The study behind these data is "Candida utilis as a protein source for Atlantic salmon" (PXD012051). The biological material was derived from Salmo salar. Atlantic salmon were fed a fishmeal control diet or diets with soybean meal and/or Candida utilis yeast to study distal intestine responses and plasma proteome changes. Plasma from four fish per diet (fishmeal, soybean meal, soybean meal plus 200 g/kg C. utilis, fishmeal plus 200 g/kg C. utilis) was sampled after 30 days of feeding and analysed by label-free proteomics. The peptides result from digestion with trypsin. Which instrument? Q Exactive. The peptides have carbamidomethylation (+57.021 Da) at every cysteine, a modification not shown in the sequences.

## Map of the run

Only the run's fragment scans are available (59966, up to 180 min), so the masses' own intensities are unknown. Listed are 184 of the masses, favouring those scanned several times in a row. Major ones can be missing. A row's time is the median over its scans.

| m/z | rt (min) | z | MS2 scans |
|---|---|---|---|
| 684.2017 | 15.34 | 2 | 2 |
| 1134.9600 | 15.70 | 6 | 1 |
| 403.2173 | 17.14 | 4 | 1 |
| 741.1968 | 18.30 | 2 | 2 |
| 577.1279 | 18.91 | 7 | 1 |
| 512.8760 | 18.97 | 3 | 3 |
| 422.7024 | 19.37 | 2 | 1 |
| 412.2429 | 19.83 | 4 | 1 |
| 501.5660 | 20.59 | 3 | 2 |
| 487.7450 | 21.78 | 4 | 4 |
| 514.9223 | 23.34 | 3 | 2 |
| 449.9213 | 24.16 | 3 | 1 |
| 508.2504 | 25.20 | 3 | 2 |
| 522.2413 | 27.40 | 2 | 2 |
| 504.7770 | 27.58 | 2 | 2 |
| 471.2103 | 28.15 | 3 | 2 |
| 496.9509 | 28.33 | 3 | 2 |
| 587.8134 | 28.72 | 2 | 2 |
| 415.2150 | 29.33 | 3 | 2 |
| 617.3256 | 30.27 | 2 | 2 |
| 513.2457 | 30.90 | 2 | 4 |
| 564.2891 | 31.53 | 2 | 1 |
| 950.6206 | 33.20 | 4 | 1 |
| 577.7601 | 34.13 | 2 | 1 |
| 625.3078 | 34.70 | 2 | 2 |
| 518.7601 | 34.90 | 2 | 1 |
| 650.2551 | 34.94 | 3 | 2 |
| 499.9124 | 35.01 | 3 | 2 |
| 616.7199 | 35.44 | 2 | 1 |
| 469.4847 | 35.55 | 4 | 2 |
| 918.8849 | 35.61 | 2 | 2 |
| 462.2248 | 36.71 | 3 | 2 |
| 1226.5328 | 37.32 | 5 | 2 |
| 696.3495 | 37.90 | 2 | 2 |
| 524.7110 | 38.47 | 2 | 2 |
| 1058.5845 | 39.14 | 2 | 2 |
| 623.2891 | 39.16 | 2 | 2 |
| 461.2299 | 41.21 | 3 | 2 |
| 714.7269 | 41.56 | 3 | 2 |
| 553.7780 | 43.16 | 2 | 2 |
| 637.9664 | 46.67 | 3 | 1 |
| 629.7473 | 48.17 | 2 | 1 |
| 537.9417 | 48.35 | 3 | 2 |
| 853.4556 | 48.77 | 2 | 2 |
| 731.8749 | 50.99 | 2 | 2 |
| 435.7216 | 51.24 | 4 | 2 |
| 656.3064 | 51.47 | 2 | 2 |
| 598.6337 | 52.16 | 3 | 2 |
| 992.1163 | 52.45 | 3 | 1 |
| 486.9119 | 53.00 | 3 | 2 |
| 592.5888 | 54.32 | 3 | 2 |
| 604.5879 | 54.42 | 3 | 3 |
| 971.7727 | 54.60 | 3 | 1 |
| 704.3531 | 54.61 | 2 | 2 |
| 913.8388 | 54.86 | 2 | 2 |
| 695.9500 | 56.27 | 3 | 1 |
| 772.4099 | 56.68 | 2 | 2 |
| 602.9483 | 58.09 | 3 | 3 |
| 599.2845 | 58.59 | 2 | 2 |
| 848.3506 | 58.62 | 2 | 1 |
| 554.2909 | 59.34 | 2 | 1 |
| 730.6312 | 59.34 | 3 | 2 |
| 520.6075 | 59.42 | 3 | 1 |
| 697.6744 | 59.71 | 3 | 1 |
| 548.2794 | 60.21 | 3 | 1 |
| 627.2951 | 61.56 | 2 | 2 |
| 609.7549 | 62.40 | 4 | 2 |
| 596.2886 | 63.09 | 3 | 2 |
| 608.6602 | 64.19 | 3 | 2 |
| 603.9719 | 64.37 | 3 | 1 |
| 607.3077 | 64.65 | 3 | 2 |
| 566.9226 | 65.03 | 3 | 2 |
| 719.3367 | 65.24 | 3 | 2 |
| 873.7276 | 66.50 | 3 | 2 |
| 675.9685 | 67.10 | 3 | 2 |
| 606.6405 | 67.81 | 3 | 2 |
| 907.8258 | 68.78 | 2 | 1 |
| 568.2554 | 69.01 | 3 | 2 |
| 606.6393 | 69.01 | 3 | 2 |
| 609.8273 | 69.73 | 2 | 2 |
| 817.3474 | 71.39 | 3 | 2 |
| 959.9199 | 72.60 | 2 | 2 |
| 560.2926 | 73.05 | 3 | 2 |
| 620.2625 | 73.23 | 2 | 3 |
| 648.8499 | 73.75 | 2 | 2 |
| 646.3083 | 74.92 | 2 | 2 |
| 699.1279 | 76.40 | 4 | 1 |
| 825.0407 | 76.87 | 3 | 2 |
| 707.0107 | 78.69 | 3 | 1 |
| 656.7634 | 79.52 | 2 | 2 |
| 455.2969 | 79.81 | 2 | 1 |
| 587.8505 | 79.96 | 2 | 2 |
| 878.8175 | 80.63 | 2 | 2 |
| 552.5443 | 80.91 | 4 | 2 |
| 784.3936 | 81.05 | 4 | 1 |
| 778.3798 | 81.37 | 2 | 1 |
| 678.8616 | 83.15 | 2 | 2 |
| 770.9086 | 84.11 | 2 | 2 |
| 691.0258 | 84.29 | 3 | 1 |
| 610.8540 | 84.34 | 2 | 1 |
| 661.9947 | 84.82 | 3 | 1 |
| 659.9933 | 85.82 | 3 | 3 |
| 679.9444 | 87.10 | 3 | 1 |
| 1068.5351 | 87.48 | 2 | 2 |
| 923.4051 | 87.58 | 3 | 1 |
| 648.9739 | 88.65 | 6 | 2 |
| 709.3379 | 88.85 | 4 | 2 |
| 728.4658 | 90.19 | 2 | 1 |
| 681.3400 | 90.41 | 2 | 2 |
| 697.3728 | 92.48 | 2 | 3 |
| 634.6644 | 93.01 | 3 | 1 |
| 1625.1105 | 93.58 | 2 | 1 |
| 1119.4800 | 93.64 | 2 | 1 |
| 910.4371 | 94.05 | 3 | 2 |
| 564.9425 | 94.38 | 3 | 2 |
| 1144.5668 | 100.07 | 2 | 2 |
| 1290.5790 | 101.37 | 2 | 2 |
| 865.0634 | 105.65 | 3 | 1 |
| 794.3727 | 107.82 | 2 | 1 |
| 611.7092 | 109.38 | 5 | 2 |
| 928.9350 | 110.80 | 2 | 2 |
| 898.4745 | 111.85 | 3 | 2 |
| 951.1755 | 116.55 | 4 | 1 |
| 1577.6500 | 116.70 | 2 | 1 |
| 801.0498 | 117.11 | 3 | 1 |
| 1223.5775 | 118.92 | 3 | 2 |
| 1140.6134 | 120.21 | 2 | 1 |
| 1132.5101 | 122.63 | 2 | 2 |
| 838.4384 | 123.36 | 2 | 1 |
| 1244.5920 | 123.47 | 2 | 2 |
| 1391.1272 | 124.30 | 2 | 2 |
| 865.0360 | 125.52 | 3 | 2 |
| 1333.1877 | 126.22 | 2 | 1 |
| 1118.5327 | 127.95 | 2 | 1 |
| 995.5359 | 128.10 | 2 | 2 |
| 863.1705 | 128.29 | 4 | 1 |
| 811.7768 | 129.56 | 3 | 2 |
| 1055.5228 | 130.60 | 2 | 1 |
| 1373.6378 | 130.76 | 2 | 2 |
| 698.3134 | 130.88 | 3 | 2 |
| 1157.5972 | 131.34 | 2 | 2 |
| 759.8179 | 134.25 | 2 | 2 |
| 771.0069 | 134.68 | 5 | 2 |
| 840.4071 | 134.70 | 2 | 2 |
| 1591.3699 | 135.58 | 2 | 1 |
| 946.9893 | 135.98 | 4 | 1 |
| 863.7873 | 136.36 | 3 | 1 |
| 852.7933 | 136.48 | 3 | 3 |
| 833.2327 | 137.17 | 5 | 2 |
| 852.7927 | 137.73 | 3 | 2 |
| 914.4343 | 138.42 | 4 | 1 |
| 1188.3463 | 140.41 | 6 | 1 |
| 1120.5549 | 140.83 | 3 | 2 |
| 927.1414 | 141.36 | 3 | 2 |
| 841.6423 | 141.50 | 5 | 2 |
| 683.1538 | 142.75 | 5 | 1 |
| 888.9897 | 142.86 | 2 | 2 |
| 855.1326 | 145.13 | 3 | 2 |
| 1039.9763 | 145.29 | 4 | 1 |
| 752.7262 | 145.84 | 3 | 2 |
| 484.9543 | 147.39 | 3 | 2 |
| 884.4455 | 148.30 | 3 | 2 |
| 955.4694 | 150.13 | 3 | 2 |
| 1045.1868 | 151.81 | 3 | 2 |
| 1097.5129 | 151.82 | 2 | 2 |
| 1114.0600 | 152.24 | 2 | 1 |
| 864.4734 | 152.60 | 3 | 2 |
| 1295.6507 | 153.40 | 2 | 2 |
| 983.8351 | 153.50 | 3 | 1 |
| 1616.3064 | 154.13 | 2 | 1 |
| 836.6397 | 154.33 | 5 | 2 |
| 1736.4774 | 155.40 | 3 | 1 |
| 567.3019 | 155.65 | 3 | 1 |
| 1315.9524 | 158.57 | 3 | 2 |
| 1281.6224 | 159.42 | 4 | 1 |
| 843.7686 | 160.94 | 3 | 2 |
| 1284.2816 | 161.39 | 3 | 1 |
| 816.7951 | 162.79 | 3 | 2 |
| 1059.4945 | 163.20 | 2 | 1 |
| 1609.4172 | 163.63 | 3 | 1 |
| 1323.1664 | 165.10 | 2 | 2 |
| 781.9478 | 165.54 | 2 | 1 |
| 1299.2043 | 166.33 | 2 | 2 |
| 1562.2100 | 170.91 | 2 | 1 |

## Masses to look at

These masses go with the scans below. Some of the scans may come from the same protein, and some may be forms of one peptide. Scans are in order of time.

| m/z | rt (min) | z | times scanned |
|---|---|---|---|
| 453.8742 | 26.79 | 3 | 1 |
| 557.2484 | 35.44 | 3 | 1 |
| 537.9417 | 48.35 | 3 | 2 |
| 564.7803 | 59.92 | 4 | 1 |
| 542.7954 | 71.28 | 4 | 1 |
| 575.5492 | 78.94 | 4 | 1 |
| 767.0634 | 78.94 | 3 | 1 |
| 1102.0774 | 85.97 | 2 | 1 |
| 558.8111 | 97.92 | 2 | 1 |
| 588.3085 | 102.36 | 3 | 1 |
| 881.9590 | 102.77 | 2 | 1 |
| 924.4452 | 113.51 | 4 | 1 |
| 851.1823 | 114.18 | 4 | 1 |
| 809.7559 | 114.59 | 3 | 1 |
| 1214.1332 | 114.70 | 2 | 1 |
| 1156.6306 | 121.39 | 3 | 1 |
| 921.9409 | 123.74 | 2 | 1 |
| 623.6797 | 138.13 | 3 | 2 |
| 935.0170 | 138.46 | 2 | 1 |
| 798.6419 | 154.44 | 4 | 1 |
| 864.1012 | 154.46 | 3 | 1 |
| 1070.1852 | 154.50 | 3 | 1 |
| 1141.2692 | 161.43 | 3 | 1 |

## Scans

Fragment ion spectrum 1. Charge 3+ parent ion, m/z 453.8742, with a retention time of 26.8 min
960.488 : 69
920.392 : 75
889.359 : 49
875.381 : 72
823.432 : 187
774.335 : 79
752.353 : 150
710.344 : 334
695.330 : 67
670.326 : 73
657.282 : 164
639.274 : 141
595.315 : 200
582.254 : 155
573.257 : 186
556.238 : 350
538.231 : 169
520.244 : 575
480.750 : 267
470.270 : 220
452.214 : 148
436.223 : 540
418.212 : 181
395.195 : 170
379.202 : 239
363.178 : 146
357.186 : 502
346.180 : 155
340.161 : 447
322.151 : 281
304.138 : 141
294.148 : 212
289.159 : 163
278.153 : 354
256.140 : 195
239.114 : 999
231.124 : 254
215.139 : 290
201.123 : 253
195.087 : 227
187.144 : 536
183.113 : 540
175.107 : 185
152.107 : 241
Leading candidate: M[Oxidation]HDREEKENR
Assignment confidence: 30%
Not ruled out: something unlisted [70%]
Protein: Cytoplasmic dynein 2 intermediate chain 1 isoform X1 (dync2i1, A0A1S3Q824), if the peptide is right
Assigned peaks:
289.159 → y2
418.212 → y3
480.750 → y7 2+
538.231 → b4-H2O
556.238 → b4
960.488 → y7

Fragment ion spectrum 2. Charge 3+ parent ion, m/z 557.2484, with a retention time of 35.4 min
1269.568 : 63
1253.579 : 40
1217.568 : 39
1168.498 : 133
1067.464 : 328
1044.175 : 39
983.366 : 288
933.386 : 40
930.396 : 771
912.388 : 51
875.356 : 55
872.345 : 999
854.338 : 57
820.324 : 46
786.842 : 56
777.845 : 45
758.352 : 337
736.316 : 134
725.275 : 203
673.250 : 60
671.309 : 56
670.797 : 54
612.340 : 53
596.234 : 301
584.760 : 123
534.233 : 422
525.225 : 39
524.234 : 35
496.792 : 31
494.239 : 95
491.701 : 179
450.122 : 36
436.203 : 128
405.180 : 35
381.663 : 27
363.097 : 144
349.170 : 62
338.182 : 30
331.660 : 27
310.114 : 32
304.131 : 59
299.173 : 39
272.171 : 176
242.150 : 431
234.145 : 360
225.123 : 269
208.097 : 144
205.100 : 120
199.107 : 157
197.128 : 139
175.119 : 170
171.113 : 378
Leading candidate: PTMATTHGDYTTMSR
Assignment confidence: 99%
Protein: Apolipoprotein B-100 (LOC106571178, A0A1S3M854)
Assigned peaks:
171.113 → a2
175.119 → y1
199.107 → b2
304.131 → TMA internal
310.114 → HGD internal
405.180 → TMAT internal
494.239 → y4
525.225 → y9-H2O 2+
534.233 → y9 2+
584.760 → y10 2+
670.797 → y12 2+
736.316 → y13 2+
758.352 → y6
777.845 → y14-H2O 2+
786.842 → y14 2+
912.388 → b9
930.396 → y8
1067.464 → y9
1168.498 → y10
1269.568 → y11

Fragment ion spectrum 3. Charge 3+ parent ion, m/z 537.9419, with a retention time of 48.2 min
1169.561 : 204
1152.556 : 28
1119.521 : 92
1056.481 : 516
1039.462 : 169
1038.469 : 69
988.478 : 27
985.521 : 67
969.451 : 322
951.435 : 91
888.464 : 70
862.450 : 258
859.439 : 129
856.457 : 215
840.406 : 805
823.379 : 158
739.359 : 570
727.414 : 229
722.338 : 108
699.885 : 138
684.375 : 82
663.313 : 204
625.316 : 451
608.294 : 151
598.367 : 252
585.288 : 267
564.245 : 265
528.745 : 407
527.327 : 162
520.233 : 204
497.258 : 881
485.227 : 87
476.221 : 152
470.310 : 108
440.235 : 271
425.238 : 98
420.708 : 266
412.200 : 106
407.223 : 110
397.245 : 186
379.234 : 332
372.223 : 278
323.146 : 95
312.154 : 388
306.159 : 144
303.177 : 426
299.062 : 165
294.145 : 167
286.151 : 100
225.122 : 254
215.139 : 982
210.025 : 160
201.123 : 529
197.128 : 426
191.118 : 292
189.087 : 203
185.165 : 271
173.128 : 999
Leading candidate: ELSILSETNQGHQR
Assignment confidence: 99%
Protein: Apolipoprotein B-100 (LOC106571178, A0A1S3M854)
Assigned peaks:
173.128 → LS-CO internal
201.123 → LS internal
215.139 → a2
225.122 → b2-H2O
286.151 → y2-NH3
303.177 → y2
312.154 → b3-H2O
323.146 → QGH internal
420.708 → y7 2+
425.238 → b4-H2O
440.235 → y3
476.221 → y8-H2O 2+
485.227 → y8 2+
497.258 → y4
520.233 → y9-NH3 2+
528.745 → y9 2+
585.288 → y10 2+
608.294 → y5-NH3
625.316 → y5
722.338 → y6-NH3
739.359 → y6
823.379 → y7-NH3
840.406 → y7
951.435 → y8-H2O
969.451 → y8
1038.469 → y9-H2O
1039.462 → y9-NH3
1056.481 → y9
1169.561 → y10

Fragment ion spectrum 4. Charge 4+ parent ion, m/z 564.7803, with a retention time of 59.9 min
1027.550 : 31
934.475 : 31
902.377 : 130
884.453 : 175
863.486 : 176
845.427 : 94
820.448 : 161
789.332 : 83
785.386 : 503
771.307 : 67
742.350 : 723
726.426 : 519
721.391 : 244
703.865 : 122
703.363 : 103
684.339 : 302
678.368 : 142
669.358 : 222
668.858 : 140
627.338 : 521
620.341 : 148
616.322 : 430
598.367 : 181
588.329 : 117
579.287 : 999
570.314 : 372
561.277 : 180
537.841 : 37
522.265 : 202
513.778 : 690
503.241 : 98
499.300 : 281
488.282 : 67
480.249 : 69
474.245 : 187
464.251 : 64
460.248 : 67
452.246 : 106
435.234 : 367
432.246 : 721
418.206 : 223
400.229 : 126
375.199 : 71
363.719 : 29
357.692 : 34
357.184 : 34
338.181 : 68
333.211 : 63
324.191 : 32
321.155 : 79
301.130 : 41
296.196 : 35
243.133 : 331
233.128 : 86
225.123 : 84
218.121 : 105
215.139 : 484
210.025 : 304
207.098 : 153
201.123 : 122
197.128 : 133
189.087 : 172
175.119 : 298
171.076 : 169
Leading candidate: RAATVVQHYLNTCYGSPYR
Assignment confidence: 99%
Protein: Latexin (LXN, B5X2I6)
Assigned peaks:
175.119 → y1
201.123 → TV internal
218.121 → y3 2+
301.130 → HY internal
321.155 → y2-NH3
338.181 → y2
363.719 → b7 2+
400.229 → b4
418.206 → y3-NH3
432.246 → b8 2+
435.234 → y3
452.246 → b12 3+
499.300 → b5
513.778 → b9 2+
522.265 → y4
561.277 → y5-H2O
570.314 → b10 2+
579.287 → y5
598.367 → b6
627.338 → b11 2+
668.858 → b12-H2O 2+
669.358 → b12-NH3 2+
726.426 → b7
742.350 → y6
863.486 → b8
902.377 → y7

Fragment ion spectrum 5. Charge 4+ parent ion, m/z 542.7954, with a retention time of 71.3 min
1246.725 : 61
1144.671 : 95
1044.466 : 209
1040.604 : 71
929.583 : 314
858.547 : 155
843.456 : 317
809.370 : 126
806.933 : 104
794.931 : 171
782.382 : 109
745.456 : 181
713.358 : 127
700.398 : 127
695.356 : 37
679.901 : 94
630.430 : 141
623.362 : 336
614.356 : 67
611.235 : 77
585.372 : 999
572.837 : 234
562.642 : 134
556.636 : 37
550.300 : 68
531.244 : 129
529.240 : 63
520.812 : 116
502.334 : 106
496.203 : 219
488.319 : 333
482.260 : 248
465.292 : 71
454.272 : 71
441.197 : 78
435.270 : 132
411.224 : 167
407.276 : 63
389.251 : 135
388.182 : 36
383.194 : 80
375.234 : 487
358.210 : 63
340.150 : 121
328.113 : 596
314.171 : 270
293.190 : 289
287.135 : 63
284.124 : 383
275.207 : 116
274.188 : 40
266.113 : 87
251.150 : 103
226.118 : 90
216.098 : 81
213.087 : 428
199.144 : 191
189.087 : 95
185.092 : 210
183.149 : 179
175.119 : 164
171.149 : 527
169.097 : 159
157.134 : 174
Leading candidate: VVDPAPDDLTSQALDKLNKK as its M+1 isotope
Assignment confidence: 90%
Assigned peaks:
171.149 → a2
199.144 → b2
275.207 → y2
284.124 → DPA internal
287.135 → SQA internal
314.171 → b3
328.113 → PDD internal
383.194 → VDPA internal
388.182 → TSQA internal
389.251 → y3
411.224 → b4
441.197 → PDDL internal
465.292 → y8 2+
482.260 → b5
496.203 → PAPDD internal
502.334 → y4
520.812 → y9-NH3 2+
562.642 → y15 3+
572.837 → y10 2+
614.356 → y11-H2O 2+
623.362 → y11 2+
630.430 → y5
679.901 → y12 2+
745.456 → y6
794.931 → y14 2+
809.370 → b8
843.456 → y15 2+
858.547 → y7
929.583 → y8
1040.604 → y9-NH3
1144.671 → y10

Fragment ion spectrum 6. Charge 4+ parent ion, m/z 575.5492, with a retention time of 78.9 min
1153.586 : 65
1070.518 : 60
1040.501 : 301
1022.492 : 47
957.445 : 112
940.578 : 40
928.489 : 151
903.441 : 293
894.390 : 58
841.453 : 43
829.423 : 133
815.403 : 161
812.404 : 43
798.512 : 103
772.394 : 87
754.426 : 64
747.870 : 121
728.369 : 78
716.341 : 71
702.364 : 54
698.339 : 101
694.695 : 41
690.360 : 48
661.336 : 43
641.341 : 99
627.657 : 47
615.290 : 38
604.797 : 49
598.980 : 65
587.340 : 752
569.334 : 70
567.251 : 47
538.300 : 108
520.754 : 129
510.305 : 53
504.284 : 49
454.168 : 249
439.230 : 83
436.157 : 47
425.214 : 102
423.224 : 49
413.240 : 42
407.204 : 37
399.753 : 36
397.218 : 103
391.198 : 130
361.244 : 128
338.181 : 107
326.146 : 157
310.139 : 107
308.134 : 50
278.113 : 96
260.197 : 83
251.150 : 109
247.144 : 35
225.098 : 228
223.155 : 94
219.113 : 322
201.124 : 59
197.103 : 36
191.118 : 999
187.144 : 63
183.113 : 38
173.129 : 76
Leading candidate: AFVTSHIYNIIHSNDPETIK
Assignment confidence: 99%
Protein: Apolipoprotein B-100 (LOC106571178, A0A1S3M854)
Assigned peaks:
173.129 → VT-CO internal
183.113 → VT-H2O internal
191.118 → a2
197.103 → SH-CO internal
201.124 → VT internal
219.113 → b2
223.155 → HI-CO internal
225.098 → SH internal
247.144 → FV internal
251.150 → HI internal
260.197 → y2
278.113 → YN internal
308.134 → TSH-H2O internal
326.146 → TSH internal
338.181 → SHI internal
361.244 → y3
391.198 → IYN internal
425.214 → VTSH internal
439.230 → TSHI internal
454.168 → HSND internal
504.284 → IYNI internal
520.754 → y9 2+
569.334 → y5-H2O
587.340 → y5
627.657 → y16 3+
661.336 → y17 3+
690.360 → b12-NH3 2+
702.364 → y6
772.394 → y13 2+
903.441 → y8
1022.492 → y9-H2O
1040.501 → y9
1153.586 → y10

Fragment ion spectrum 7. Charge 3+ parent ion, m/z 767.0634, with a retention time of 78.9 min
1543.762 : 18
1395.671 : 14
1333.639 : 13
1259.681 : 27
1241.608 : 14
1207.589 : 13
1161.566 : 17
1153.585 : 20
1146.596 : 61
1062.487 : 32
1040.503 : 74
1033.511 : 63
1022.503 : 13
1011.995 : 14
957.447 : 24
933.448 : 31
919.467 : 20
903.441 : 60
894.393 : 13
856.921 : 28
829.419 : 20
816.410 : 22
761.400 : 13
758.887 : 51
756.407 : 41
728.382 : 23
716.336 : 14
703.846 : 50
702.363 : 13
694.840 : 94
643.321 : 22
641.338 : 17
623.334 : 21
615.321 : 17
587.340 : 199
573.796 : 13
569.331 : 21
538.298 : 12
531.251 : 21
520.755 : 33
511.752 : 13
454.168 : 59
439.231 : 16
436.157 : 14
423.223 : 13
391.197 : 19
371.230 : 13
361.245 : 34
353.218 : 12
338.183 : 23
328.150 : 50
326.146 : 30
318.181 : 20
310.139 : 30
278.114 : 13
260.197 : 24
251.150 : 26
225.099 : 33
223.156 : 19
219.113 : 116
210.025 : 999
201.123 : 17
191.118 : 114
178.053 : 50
The same neutral mass as scan 6, in a different charge state and at about the same time. Shared peaks include scan 6's y2, y3, y5, y6, y8, y9, y9 2+ and y10.
Leading candidate: AFVTSHIYNIIHSNDPETIK
Assignment confidence: 99%
Protein: Apolipoprotein B-100 (LOC106571178, A0A1S3M854)
Assigned peaks:
191.118 → a2
219.113 → b2
260.197 → y2
310.139 → PET-H2O internal
318.181 → b3
326.146 → TSH internal
328.150 → PET internal
338.183 → SHI internal
361.245 → y3
391.197 → IYN internal
439.231 → TSHI internal
454.168 → HSND internal
511.752 → y9-H2O 2+
520.755 → y9 2+
569.331 → y5-H2O
573.796 → b10 2+
587.340 → y5
615.321 → a6
643.321 → b6
702.363 → y6
756.407 → b7
816.410 → y7
856.921 → b15 2+
903.441 → y8
919.467 → b8
1033.511 → b9
1040.503 → y9
1146.596 → b10
1153.585 → y10
1259.681 → b11

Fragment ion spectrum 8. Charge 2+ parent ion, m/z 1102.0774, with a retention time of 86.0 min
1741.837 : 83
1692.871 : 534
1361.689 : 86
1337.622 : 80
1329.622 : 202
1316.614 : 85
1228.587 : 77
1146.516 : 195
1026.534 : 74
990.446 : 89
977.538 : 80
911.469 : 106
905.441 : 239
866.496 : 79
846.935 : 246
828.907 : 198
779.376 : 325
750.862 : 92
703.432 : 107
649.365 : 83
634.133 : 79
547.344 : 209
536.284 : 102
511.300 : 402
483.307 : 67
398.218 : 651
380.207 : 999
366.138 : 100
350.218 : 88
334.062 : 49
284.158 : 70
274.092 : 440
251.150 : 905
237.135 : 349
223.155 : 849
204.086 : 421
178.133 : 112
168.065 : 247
Leading candidate: HIFLPFSHQTEYGVSTLVK
Assignment confidence: 90%
Protein: Apolipoprotein B-100 (LOC106571178, A0A1S3M854)
Assigned peaks:
223.155 → a2
251.150 → b2
380.207 → b3-H2O
398.218 → b3
483.307 → a4
511.300 → b4
547.344 → y5
703.432 → y7
750.862 → b12 2+
779.376 → b13 2+
828.907 → b14 2+
846.935 → y15 2+
866.496 → y8
977.538 → y9-H2O
1361.689 → y12
1692.871 → y15

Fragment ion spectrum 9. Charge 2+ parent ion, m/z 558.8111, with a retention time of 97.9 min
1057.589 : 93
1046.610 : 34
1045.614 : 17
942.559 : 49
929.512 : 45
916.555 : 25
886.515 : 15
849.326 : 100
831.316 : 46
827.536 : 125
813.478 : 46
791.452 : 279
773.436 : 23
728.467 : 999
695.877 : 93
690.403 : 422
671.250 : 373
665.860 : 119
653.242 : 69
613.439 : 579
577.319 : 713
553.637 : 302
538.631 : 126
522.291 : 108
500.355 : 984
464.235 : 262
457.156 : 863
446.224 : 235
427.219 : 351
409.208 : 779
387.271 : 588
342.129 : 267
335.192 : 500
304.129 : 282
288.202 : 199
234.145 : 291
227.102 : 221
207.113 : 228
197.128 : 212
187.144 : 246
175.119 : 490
Leading candidate: [Gln->pyro-Glu]-QTLTLLETSK
Assignment confidence: 99%
Protein: Apolipoprotein B-100 (LOC106571178, A0A1S3M854)
Assigned peaks:
234.145 → y2
335.192 → y3
409.208 → b4-H2O
427.219 → b4
446.224 → y4-H2O
464.235 → y4
522.291 → b5-H2O
577.319 → y5
690.403 → y6
773.436 → y7-H2O
791.452 → y7

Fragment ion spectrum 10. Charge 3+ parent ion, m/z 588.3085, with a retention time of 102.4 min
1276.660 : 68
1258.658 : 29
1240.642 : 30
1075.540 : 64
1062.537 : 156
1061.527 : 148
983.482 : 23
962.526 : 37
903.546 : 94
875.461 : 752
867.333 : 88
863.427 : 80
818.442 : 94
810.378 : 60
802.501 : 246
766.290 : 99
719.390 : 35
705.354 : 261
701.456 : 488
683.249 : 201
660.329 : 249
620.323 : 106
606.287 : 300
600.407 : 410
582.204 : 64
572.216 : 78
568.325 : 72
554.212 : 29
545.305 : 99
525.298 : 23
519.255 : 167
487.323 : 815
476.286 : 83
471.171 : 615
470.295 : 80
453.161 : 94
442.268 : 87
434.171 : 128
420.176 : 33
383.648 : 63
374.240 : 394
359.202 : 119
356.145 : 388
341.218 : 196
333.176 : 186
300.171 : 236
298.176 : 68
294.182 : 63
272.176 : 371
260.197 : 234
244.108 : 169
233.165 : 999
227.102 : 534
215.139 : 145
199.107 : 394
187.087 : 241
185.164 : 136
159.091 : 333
Leading candidate: LFPEEDETTTILNIK
Assignment confidence: 99%
Protein: Apolipoprotein B-100 (LOC106571178, A0A1S3M854)
Assigned peaks:
233.165 → a2
260.197 → y2
341.218 → ILN internal
356.145 → PEE internal
374.240 → y3
442.268 → TILN internal
470.295 → y4-NH3
471.171 → PEED internal
487.323 → y4
600.407 → y5
701.456 → y6
802.501 → y7
903.546 → y8
1258.658 → y11-H2O
1276.660 → y11

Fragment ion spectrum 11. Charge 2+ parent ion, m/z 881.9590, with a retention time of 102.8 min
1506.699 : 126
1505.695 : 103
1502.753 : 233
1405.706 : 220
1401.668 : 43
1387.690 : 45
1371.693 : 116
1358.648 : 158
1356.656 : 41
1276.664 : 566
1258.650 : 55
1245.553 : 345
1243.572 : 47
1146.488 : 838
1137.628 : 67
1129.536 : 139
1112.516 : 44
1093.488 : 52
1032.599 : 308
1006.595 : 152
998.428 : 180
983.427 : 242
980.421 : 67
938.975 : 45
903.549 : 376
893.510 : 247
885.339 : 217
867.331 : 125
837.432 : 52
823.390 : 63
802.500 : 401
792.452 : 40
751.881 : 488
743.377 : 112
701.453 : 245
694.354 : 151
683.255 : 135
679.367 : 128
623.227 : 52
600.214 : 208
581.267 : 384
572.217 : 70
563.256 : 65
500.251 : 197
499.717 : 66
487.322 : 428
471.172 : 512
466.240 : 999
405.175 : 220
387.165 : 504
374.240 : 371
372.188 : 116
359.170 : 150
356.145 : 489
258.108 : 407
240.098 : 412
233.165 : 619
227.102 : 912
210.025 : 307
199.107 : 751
Same neutral mass as scan 10, at another charge and at about the same time. Recurring here: scan 10's y3, y4, y6, y7, y8 and y11.
Leading candidate: LFPEEDETTTILNIK
Assignment confidence: 99%
Protein: Apolipoprotein B-100 (LOC106571178, A0A1S3M854)
Assigned peaks:
233.165 → a2
356.145 → PEE internal
374.240 → y3
471.172 → PEED internal
487.322 → y4
600.214 → PEEDE internal
694.354 → y12-H2O 2+
701.453 → y6
751.881 → y13 2+
802.500 → y7
903.549 → y8
1032.599 → y9
1258.650 → y11-H2O
1276.664 → y11
1387.690 → y12-H2O
1405.706 → y12
1502.753 → y13

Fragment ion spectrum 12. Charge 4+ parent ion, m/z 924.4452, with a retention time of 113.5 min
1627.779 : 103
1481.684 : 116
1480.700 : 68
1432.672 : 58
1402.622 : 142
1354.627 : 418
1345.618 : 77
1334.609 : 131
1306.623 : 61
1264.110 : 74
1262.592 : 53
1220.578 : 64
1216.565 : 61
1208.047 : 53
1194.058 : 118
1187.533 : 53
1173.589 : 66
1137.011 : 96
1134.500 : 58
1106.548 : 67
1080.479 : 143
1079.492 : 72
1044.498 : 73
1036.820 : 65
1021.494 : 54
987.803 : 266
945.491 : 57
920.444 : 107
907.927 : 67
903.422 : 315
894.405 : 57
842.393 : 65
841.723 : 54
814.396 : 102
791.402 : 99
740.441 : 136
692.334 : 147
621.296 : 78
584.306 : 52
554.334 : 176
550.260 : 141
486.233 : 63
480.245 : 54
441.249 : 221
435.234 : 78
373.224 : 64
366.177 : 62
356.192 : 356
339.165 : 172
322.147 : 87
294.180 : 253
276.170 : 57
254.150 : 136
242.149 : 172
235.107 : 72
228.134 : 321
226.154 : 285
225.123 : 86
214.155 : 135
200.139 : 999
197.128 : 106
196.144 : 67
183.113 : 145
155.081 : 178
Leading candidate: unidentified

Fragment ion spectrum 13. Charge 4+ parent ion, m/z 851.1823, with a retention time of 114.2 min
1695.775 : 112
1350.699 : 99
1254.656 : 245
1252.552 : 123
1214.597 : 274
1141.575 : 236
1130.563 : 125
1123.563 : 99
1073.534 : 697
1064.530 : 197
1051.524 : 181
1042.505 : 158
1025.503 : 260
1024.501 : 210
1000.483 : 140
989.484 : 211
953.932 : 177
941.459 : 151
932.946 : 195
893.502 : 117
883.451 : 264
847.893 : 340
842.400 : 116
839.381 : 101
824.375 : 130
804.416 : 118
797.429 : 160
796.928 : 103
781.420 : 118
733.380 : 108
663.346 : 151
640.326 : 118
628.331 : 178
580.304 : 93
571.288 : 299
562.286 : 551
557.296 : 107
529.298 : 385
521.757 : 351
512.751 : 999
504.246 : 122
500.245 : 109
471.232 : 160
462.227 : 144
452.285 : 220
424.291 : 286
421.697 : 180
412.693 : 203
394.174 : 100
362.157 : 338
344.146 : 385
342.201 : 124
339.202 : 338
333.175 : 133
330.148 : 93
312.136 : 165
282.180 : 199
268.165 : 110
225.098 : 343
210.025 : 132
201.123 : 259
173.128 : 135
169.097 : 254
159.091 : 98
Leading candidate: none found

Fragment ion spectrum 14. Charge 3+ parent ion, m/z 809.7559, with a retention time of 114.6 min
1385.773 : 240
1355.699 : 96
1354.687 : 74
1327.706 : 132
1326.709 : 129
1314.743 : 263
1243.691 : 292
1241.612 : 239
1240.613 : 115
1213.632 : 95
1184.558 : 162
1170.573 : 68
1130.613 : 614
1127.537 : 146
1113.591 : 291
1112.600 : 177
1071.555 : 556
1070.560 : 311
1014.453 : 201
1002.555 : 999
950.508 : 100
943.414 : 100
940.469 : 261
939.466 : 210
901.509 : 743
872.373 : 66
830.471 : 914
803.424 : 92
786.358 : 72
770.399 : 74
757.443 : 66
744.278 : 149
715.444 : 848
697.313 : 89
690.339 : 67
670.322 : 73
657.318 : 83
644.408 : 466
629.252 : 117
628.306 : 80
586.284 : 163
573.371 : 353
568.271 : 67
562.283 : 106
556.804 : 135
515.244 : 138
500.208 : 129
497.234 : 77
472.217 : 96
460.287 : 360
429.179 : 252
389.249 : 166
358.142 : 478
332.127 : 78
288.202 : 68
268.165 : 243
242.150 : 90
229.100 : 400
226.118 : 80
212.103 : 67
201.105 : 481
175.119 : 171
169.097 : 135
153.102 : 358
Leading candidate: GLPMEAAEDKAAIQTADAALATLR
Assignment confidence: 99%
Protein: Apolipoprotein B-100 (LOC106571178, A0A1S3M854)
Assigned peaks:
153.102 → b2-H2O
175.119 → y1
201.105 → PM-CO internal
229.100 → PM internal
242.150 → IQ internal
268.165 → b3
288.202 → y2
332.127 → MEA internal
358.142 → PME internal
389.249 → y3
429.179 → PMEA internal
460.287 → y4
556.804 → y11-H2O 2+
573.371 → y5
644.408 → y6
670.322 → b7
715.444 → y7
757.443 → y15 2+
830.471 → y8
901.509 → y9
950.508 → y19 2+
1002.555 → y10
1112.600 → y11-H2O
1113.591 → y11-NH3
1130.613 → y11
1184.558 → b12
1243.691 → y12
1314.743 → y13
1385.773 → y14

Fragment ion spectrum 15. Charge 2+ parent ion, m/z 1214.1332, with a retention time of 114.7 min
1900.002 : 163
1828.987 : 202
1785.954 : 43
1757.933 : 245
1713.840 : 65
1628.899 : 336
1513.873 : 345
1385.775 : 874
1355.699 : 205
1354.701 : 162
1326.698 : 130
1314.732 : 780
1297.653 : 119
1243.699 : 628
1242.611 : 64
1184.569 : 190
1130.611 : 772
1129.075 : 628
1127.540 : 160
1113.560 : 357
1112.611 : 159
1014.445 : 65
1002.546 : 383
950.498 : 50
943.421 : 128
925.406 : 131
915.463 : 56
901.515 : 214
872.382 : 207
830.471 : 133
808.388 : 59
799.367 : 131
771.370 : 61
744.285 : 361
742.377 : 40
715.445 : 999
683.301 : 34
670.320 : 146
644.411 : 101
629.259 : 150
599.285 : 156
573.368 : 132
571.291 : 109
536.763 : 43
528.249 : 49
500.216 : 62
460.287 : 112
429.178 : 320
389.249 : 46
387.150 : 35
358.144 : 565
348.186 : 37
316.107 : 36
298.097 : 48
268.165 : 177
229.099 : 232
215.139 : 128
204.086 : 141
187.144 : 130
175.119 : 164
The same neutral mass as scan 14, in a different charge state and at about the same time. The peaks in common include scan 14's y8, y9, y10, y11, y12, y13, y14 and y19 2+.
Leading candidate: GLPMEAAEDKAAIQTADAALATLR
Assignment confidence: 99%
Protein: Apolipoprotein B-100 (LOC106571178, A0A1S3M854)
Assigned peaks:
175.119 → y1
187.144 → TL-CO internal
215.139 → TL internal
229.099 → PM internal
268.165 → b3
358.144 → PME internal
387.150 → AAED internal
389.249 → y3
429.178 → PMEA internal
460.287 → y4
500.216 → PMEAA internal
528.249 → b5
571.291 → a6
573.368 → y5
599.285 → b6
629.259 → PMEAAE internal
644.411 → y6
670.320 → b7
715.445 → y7
771.370 → a8
799.367 → b8
830.471 → y8
901.515 → y9
950.498 → y19 2+
1002.546 → y10
1112.611 → y11-H2O
1129.075 → y22 2+
1130.611 → y11
1184.569 → b12
1243.699 → y12
1297.653 → b13
1314.732 → y13
1385.775 → y14
1513.873 → y15
1628.899 → y16
1757.933 → y17
1828.987 → y18
1900.002 → y19

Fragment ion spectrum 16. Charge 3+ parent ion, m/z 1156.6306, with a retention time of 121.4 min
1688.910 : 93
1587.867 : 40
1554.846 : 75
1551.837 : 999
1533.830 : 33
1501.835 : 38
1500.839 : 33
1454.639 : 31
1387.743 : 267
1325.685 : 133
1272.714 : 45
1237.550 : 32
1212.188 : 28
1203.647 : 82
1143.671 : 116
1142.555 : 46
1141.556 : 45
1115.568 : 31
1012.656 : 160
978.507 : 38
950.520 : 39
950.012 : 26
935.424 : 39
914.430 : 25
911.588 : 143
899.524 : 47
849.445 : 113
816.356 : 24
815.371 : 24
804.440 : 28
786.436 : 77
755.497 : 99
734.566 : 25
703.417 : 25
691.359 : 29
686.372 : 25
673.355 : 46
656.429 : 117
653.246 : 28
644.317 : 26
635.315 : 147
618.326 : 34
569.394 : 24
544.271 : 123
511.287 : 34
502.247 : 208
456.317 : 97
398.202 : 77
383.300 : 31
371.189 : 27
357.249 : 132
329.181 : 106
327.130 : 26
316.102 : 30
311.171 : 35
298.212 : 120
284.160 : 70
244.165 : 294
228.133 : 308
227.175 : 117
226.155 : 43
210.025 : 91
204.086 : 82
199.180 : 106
Leading candidate: HALAISPVDPPGTPNVIDVTRDTVTLKWDIPK as its M+2 isotope
Assignment confidence: 55%
Not ruled out: something unlisted [45%]
Protein: Titin isoform X1 (ttn.2, A0A1S3PNJ9), if the peptide is right
Assigned peaks:
244.165 → y2
357.249 → y3
786.436 → y6
899.524 → y7
950.520 → y16 2+
1272.714 → y23-H2O 2+
1554.846 → y13-H2O

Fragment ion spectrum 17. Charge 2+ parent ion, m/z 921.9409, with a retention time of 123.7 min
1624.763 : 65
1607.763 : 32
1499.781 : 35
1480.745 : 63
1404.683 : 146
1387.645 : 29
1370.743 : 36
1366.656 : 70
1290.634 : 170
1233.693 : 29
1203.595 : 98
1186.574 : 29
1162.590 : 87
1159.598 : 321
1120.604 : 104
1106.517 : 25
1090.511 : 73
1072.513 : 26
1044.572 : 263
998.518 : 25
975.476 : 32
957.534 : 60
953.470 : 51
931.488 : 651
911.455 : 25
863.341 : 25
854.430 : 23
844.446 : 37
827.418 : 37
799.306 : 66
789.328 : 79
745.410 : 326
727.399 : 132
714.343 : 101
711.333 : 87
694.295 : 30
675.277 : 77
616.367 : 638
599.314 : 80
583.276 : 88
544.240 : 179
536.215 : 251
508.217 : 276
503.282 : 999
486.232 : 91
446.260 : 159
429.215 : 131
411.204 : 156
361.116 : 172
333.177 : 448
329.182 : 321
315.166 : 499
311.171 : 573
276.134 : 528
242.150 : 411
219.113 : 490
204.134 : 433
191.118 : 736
Leading candidate: AFGYNMDIWEIGIEGK
Assignment confidence: 99%
Protein: Apolipoprotein B-100 (LOC106571178, A0A1S3M854)
Assigned peaks:
191.118 → a2
204.134 → y2
219.113 → b2
276.134 → b3
315.166 → y3-H2O
333.177 → y3
361.116 → NMD internal
411.204 → IWE-H2O internal
429.215 → IWE internal
446.260 → y4
486.232 → WEIG internal
503.282 → y5
536.215 → b5-NH3
544.240 → DIWE internal
616.367 → y6
727.399 → y7-H2O
745.410 → y7
799.306 → b7
931.488 → y8
1044.572 → y9
1159.598 → y10
1290.634 → y11
1387.645 → y12-NH3
1404.683 → y12
1624.763 → y14
Further peaks fit a co-eluting peptide: LQSIPEINEQLEHLYLQVNEINK (3+, m/z 922.15): b2 242.150, b3 329.182, y7 844.446, y8 957.534, y9 1120.604, y11 1370.743, y12 1499.781

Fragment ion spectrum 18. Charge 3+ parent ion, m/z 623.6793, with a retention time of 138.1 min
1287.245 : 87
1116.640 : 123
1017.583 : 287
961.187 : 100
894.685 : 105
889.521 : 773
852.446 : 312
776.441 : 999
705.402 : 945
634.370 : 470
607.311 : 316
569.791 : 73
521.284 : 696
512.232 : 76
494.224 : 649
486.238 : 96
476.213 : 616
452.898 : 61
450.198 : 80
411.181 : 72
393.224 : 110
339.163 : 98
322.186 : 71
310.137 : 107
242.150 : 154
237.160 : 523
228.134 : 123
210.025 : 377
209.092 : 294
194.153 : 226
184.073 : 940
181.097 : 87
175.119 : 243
Leading candidate: [Gln->pyro-Glu]-QPTTTLQVQLAAIQAFR
Assignment confidence: 99%
Protein: Apolipoprotein B-100 (LOC106571178, A0A1S3M854)
Assigned peaks:
175.119 → y1
181.097 → a2
209.092 → b2
228.134 → QV internal
242.150 → LQ internal
310.137 → b3
322.186 → y2
393.224 → y3
411.181 → b4
494.224 → b5-H2O
512.232 → b5
521.284 → y4
607.311 → b6-H2O
634.370 → y5
705.402 → y6
776.441 → y7
852.446 → b8
889.521 → y8
1017.583 → y9
1116.640 → y10

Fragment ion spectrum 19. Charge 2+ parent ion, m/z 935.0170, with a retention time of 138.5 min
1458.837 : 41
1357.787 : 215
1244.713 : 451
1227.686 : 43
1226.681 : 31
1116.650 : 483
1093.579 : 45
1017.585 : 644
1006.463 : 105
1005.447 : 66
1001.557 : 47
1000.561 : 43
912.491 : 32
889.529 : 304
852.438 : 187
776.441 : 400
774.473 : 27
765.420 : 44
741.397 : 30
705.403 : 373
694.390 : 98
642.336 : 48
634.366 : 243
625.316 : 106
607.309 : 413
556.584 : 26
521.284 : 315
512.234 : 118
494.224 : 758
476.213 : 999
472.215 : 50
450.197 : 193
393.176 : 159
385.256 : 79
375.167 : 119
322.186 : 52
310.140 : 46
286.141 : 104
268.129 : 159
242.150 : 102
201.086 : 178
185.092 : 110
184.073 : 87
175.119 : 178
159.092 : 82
The same neutral mass as scan 18, at another charge and at about the same time. The peaks in common include that scan's y2, y4, y5, y6, y7, y8, y9 and y10.
Leading candidate: [Gln->pyro-Glu]-QPTTTLQVQLAAIQAFR
Assignment confidence: 99%
Protein: Apolipoprotein B-100 (LOC106571178, A0A1S3M854)
Assigned peaks:
175.119 → y1
242.150 → LQ internal
310.140 → b3
322.186 → y2
393.176 → b4-H2O
494.224 → b5-H2O
512.234 → b5
521.284 → y4
607.309 → b6-H2O
625.316 → b6
634.366 → y5
705.403 → y6
776.441 → y7
852.438 → b8
889.529 → y8
1000.561 → y9-NH3
1001.557 → y9-NH3 M+1
1017.585 → y9
1093.579 → b10
1116.650 → y10
1227.686 → y11-NH3
1244.713 → y11
1357.787 → y12
1458.837 → y13

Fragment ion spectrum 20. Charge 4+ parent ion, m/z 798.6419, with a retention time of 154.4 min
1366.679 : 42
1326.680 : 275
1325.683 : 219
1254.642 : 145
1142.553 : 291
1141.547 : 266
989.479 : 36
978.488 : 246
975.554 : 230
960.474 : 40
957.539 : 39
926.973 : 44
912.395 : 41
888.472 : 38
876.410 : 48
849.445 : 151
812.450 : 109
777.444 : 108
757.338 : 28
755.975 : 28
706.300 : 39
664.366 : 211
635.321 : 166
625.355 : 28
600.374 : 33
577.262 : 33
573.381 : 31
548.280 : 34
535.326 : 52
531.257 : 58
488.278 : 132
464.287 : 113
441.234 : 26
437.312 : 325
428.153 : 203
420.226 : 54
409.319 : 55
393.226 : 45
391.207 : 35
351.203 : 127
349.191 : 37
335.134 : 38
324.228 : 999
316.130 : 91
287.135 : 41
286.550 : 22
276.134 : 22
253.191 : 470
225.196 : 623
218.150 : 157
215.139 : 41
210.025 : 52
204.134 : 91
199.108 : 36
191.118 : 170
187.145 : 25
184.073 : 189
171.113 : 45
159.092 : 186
Leading candidate: AFGYNMDIWEIGIEGKDFEPTIEALFGK as its M+1 isotope
Assignment confidence: 90%
Protein: Apolipoprotein B-100 (LOC106571178, A0A1S3M854)
Assigned peaks:
159.092 → immonium W
191.118 → a2
204.134 → y2
276.134 → b3
335.134 → GYN internal
351.203 → y3
441.234 → EPTI internal
464.287 → y4
488.278 → y9 2+
535.326 → y5
625.355 → PTIEAL internal
664.366 → y6
777.444 → y7
888.472 → y16-H2O 2+
912.395 → b8
957.539 → y9-H2O
975.554 → y9
1366.679 → y12

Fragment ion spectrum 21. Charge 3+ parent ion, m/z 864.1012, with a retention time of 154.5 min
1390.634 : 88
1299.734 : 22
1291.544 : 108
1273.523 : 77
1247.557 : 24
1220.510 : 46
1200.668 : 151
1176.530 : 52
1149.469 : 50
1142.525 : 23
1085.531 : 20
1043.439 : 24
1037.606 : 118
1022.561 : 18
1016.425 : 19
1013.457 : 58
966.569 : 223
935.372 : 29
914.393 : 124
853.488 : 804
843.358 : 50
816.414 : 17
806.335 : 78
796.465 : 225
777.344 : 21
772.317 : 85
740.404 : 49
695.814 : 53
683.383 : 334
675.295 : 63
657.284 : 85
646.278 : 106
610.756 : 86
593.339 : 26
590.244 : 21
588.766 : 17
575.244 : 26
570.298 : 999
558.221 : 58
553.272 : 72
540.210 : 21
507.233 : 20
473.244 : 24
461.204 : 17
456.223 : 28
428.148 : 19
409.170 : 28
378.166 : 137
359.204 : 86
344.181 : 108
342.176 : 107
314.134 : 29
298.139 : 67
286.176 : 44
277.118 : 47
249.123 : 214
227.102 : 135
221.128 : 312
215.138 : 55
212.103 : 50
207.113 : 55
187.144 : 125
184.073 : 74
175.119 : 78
Leading candidate: TFEPEAMEVDAAVYALGLLPNPSR
Assignment confidence: 99%
Protein: Apolipoprotein B-100 (LOC106571178, A0A1S3M854)
Assigned peaks:
175.119 → y1
212.103 → PN internal
221.128 → a2
227.102 → EP internal
249.123 → b2
277.118 → FE internal
298.139 → PEA internal
342.176 → y3-NH3
359.204 → y3
378.166 → b3
456.223 → y4-NH3
473.244 → y4
553.272 → y5-NH3
558.221 → PEAME internal
570.298 → y5
657.284 → b6-H2O
675.295 → b6
683.383 → y6
796.465 → y7
806.335 → b7
853.488 → y8
935.372 → b8
966.569 → y9
1016.425 → b9-H2O
1037.606 → y10
1149.469 → b10
1200.668 → y11
1220.510 → b11
1273.523 → b12-H2O
1291.544 → b12
1299.734 → y12

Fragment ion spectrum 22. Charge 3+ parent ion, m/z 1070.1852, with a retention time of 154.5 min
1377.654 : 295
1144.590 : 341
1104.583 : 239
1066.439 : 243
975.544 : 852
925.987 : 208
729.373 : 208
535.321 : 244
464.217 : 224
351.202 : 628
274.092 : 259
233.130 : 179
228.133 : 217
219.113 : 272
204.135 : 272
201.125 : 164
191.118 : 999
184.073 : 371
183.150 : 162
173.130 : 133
Leading candidate: AFGYNM[Oxidation]DIWEIGIEGKDFEPTIEALFGK as its M+2 isotope
Assignment confidence: 75%
Not ruled out: AFGYNMDIW[Oxidation]EIGIEGKDFEPTIEALFGK as its M+2 isotope [10%]; AFGYN[Deamidated]M[Oxidation]DIWEIGIEGKDFEPTIEALFGK as its M+1 isotope [5%]
Protein: Apolipoprotein B-100 (LOC106571178, A0A1S3M854)
Assigned peaks for the first candidate:
191.118 → a2
204.135 → y2
219.113 → b2
351.202 → y3
535.321 → y5
925.987 → y17 2+
975.544 → y9
1104.583 → y10

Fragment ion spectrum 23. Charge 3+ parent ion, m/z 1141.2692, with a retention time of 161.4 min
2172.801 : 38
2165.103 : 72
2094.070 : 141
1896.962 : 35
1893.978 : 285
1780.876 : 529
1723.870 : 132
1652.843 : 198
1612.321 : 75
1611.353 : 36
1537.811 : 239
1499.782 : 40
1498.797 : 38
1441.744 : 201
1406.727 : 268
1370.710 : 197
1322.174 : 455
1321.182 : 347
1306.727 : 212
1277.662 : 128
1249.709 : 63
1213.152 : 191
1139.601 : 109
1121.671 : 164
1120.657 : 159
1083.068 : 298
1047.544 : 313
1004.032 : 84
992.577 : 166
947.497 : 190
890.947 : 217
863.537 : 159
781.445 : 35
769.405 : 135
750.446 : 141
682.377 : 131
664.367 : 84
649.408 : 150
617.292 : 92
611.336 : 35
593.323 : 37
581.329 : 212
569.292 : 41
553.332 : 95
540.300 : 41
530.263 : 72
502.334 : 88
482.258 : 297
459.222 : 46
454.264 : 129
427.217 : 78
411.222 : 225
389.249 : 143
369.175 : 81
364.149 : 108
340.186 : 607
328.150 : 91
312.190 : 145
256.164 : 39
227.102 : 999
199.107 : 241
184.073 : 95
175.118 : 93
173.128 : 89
Leading candidate: VTPEIAAVSEFLASLLGADCAGEKELTFLTLR
Assignment confidence: 99%
Protein: Apolipoprotein B-100 (LOC106571178, A0A1S3M854)
Assigned peaks:
173.128 → a2
175.118 → y1
199.107 → TP internal
227.102 → PE internal
256.164 → IAA internal
328.150 → TPE internal
340.186 → PEI internal
364.149 → SEF internal
389.249 → y3
411.222 → PEIA internal
427.217 → b4
482.258 → PEIAA internal
502.334 → y4
540.300 → b5
581.329 → PEIAAV internal
593.323 → b6-H2O
611.336 → b6
649.408 → y5
664.367 → b7-H2O
682.377 → b7
750.446 → y6
769.405 → y13 2+
781.445 → b8
863.537 → y7
890.947 → y16 2+
947.497 → y17 2+
992.577 → y8
1004.032 → y18 2+
1047.544 → y19 2+
1083.068 → y20 2+
1120.657 → y9
1139.601 → y21 2+
1213.152 → y22 2+
1249.709 → y10
1277.662 → y23 2+
1306.727 → y11
1321.182 → y24 2+
1370.710 → y25 2+
1441.744 → y27 2+
1537.811 → y13
1611.353 → y30 2+
1652.843 → y14
1723.870 → y15
1780.876 → y16
1893.978 → y17
2094.070 → y19
2165.103 → y20

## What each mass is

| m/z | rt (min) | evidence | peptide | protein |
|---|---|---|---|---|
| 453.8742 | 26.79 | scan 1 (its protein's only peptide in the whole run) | M[Oxidation]HDREEKENR (only a guess) | dync2i1, if the peptide is right (rests on one peptide) |
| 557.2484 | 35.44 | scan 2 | PTMATTHGDYTTMSR | Apolipoprotein B-100 (A0A1S3M854) |
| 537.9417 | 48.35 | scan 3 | ELSILSETNQGHQR | Apolipoprotein B-100 (A0A1S3M854) |
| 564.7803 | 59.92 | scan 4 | RAATVVQHYLNTCYGSPYR | LXN |
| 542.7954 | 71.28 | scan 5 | VVDPAPDDLTSQALDKLNKK as its M+1 isotope | - |
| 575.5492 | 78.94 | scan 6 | AFVTSHIYNIIHSNDPETIK | Apolipoprotein B-100 (A0A1S3M854) |
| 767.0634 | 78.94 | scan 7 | AFVTSHIYNIIHSNDPETIK | Apolipoprotein B-100 (A0A1S3M854) |
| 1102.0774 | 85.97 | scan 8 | HIFLPFSHQTEYGVSTLVK | Apolipoprotein B-100 (A0A1S3M854) |
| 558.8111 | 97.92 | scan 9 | [Gln->pyro-Glu]-QTLTLLETSK | Apolipoprotein B-100 (A0A1S3M854) |
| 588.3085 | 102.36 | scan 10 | LFPEEDETTTILNIK | Apolipoprotein B-100 (A0A1S3M854) |
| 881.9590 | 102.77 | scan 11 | LFPEEDETTTILNIK | Apolipoprotein B-100 (A0A1S3M854) |
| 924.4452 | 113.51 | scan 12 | unassigned | - |
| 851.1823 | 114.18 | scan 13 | unassigned | - |
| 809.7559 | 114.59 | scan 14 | GLPMEAAEDKAAIQTADAALATLR | Apolipoprotein B-100 (A0A1S3M854) |
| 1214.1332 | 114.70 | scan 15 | GLPMEAAEDKAAIQTADAALATLR | Apolipoprotein B-100 (A0A1S3M854) |
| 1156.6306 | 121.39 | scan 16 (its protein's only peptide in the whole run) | HALAISPVDPPGTPNVIDVTRDTVTLKWDIPK as its M+2 isotope (uncertain) | ttn.2, if the peptide is right (rests on one peptide) |
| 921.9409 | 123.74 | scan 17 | AFGYNMDIWEIGIEGK | Apolipoprotein B-100 (A0A1S3M854) |
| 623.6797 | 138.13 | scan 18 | [Gln->pyro-Glu]-QPTTTLQVQLAAIQAFR | Apolipoprotein B-100 (A0A1S3M854) |
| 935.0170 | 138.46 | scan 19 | [Gln->pyro-Glu]-QPTTTLQVQLAAIQAFR | Apolipoprotein B-100 (A0A1S3M854) |
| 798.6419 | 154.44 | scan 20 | AFGYNMDIWEIGIEGKDFEPTIEALFGK as its M+1 isotope | Apolipoprotein B-100 (A0A1S3M854) |
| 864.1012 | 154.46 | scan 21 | TFEPEAMEVDAAVYALGLLPNPSR | Apolipoprotein B-100 (A0A1S3M854) |
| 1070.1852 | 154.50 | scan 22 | AFGYNM[Oxidation]DIWEIGIEGKDFEPTIEALFGK as its M+2 isotope (modification uncertain) | Apolipoprotein B-100 (A0A1S3M854) |
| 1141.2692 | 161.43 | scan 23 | VTPEIAAVSEFLASLLGADCAGEKELTFLTLR | Apolipoprotein B-100 (A0A1S3M854) |

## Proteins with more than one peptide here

- Scans 2, 3, 6, 7, 8, 9, 10, 11, 14, 15, 17, 18, 19, 20, 21, 22 and 23: 12 peptides of Apolipoprotein B-100 (LOC106571178, A0A1S3M854). These scans cover residues 135-149, 254-282, 297-334, 390-413, 449-480, 506-522, 591-610, 622-636 and 675-702 of its 3313 residues.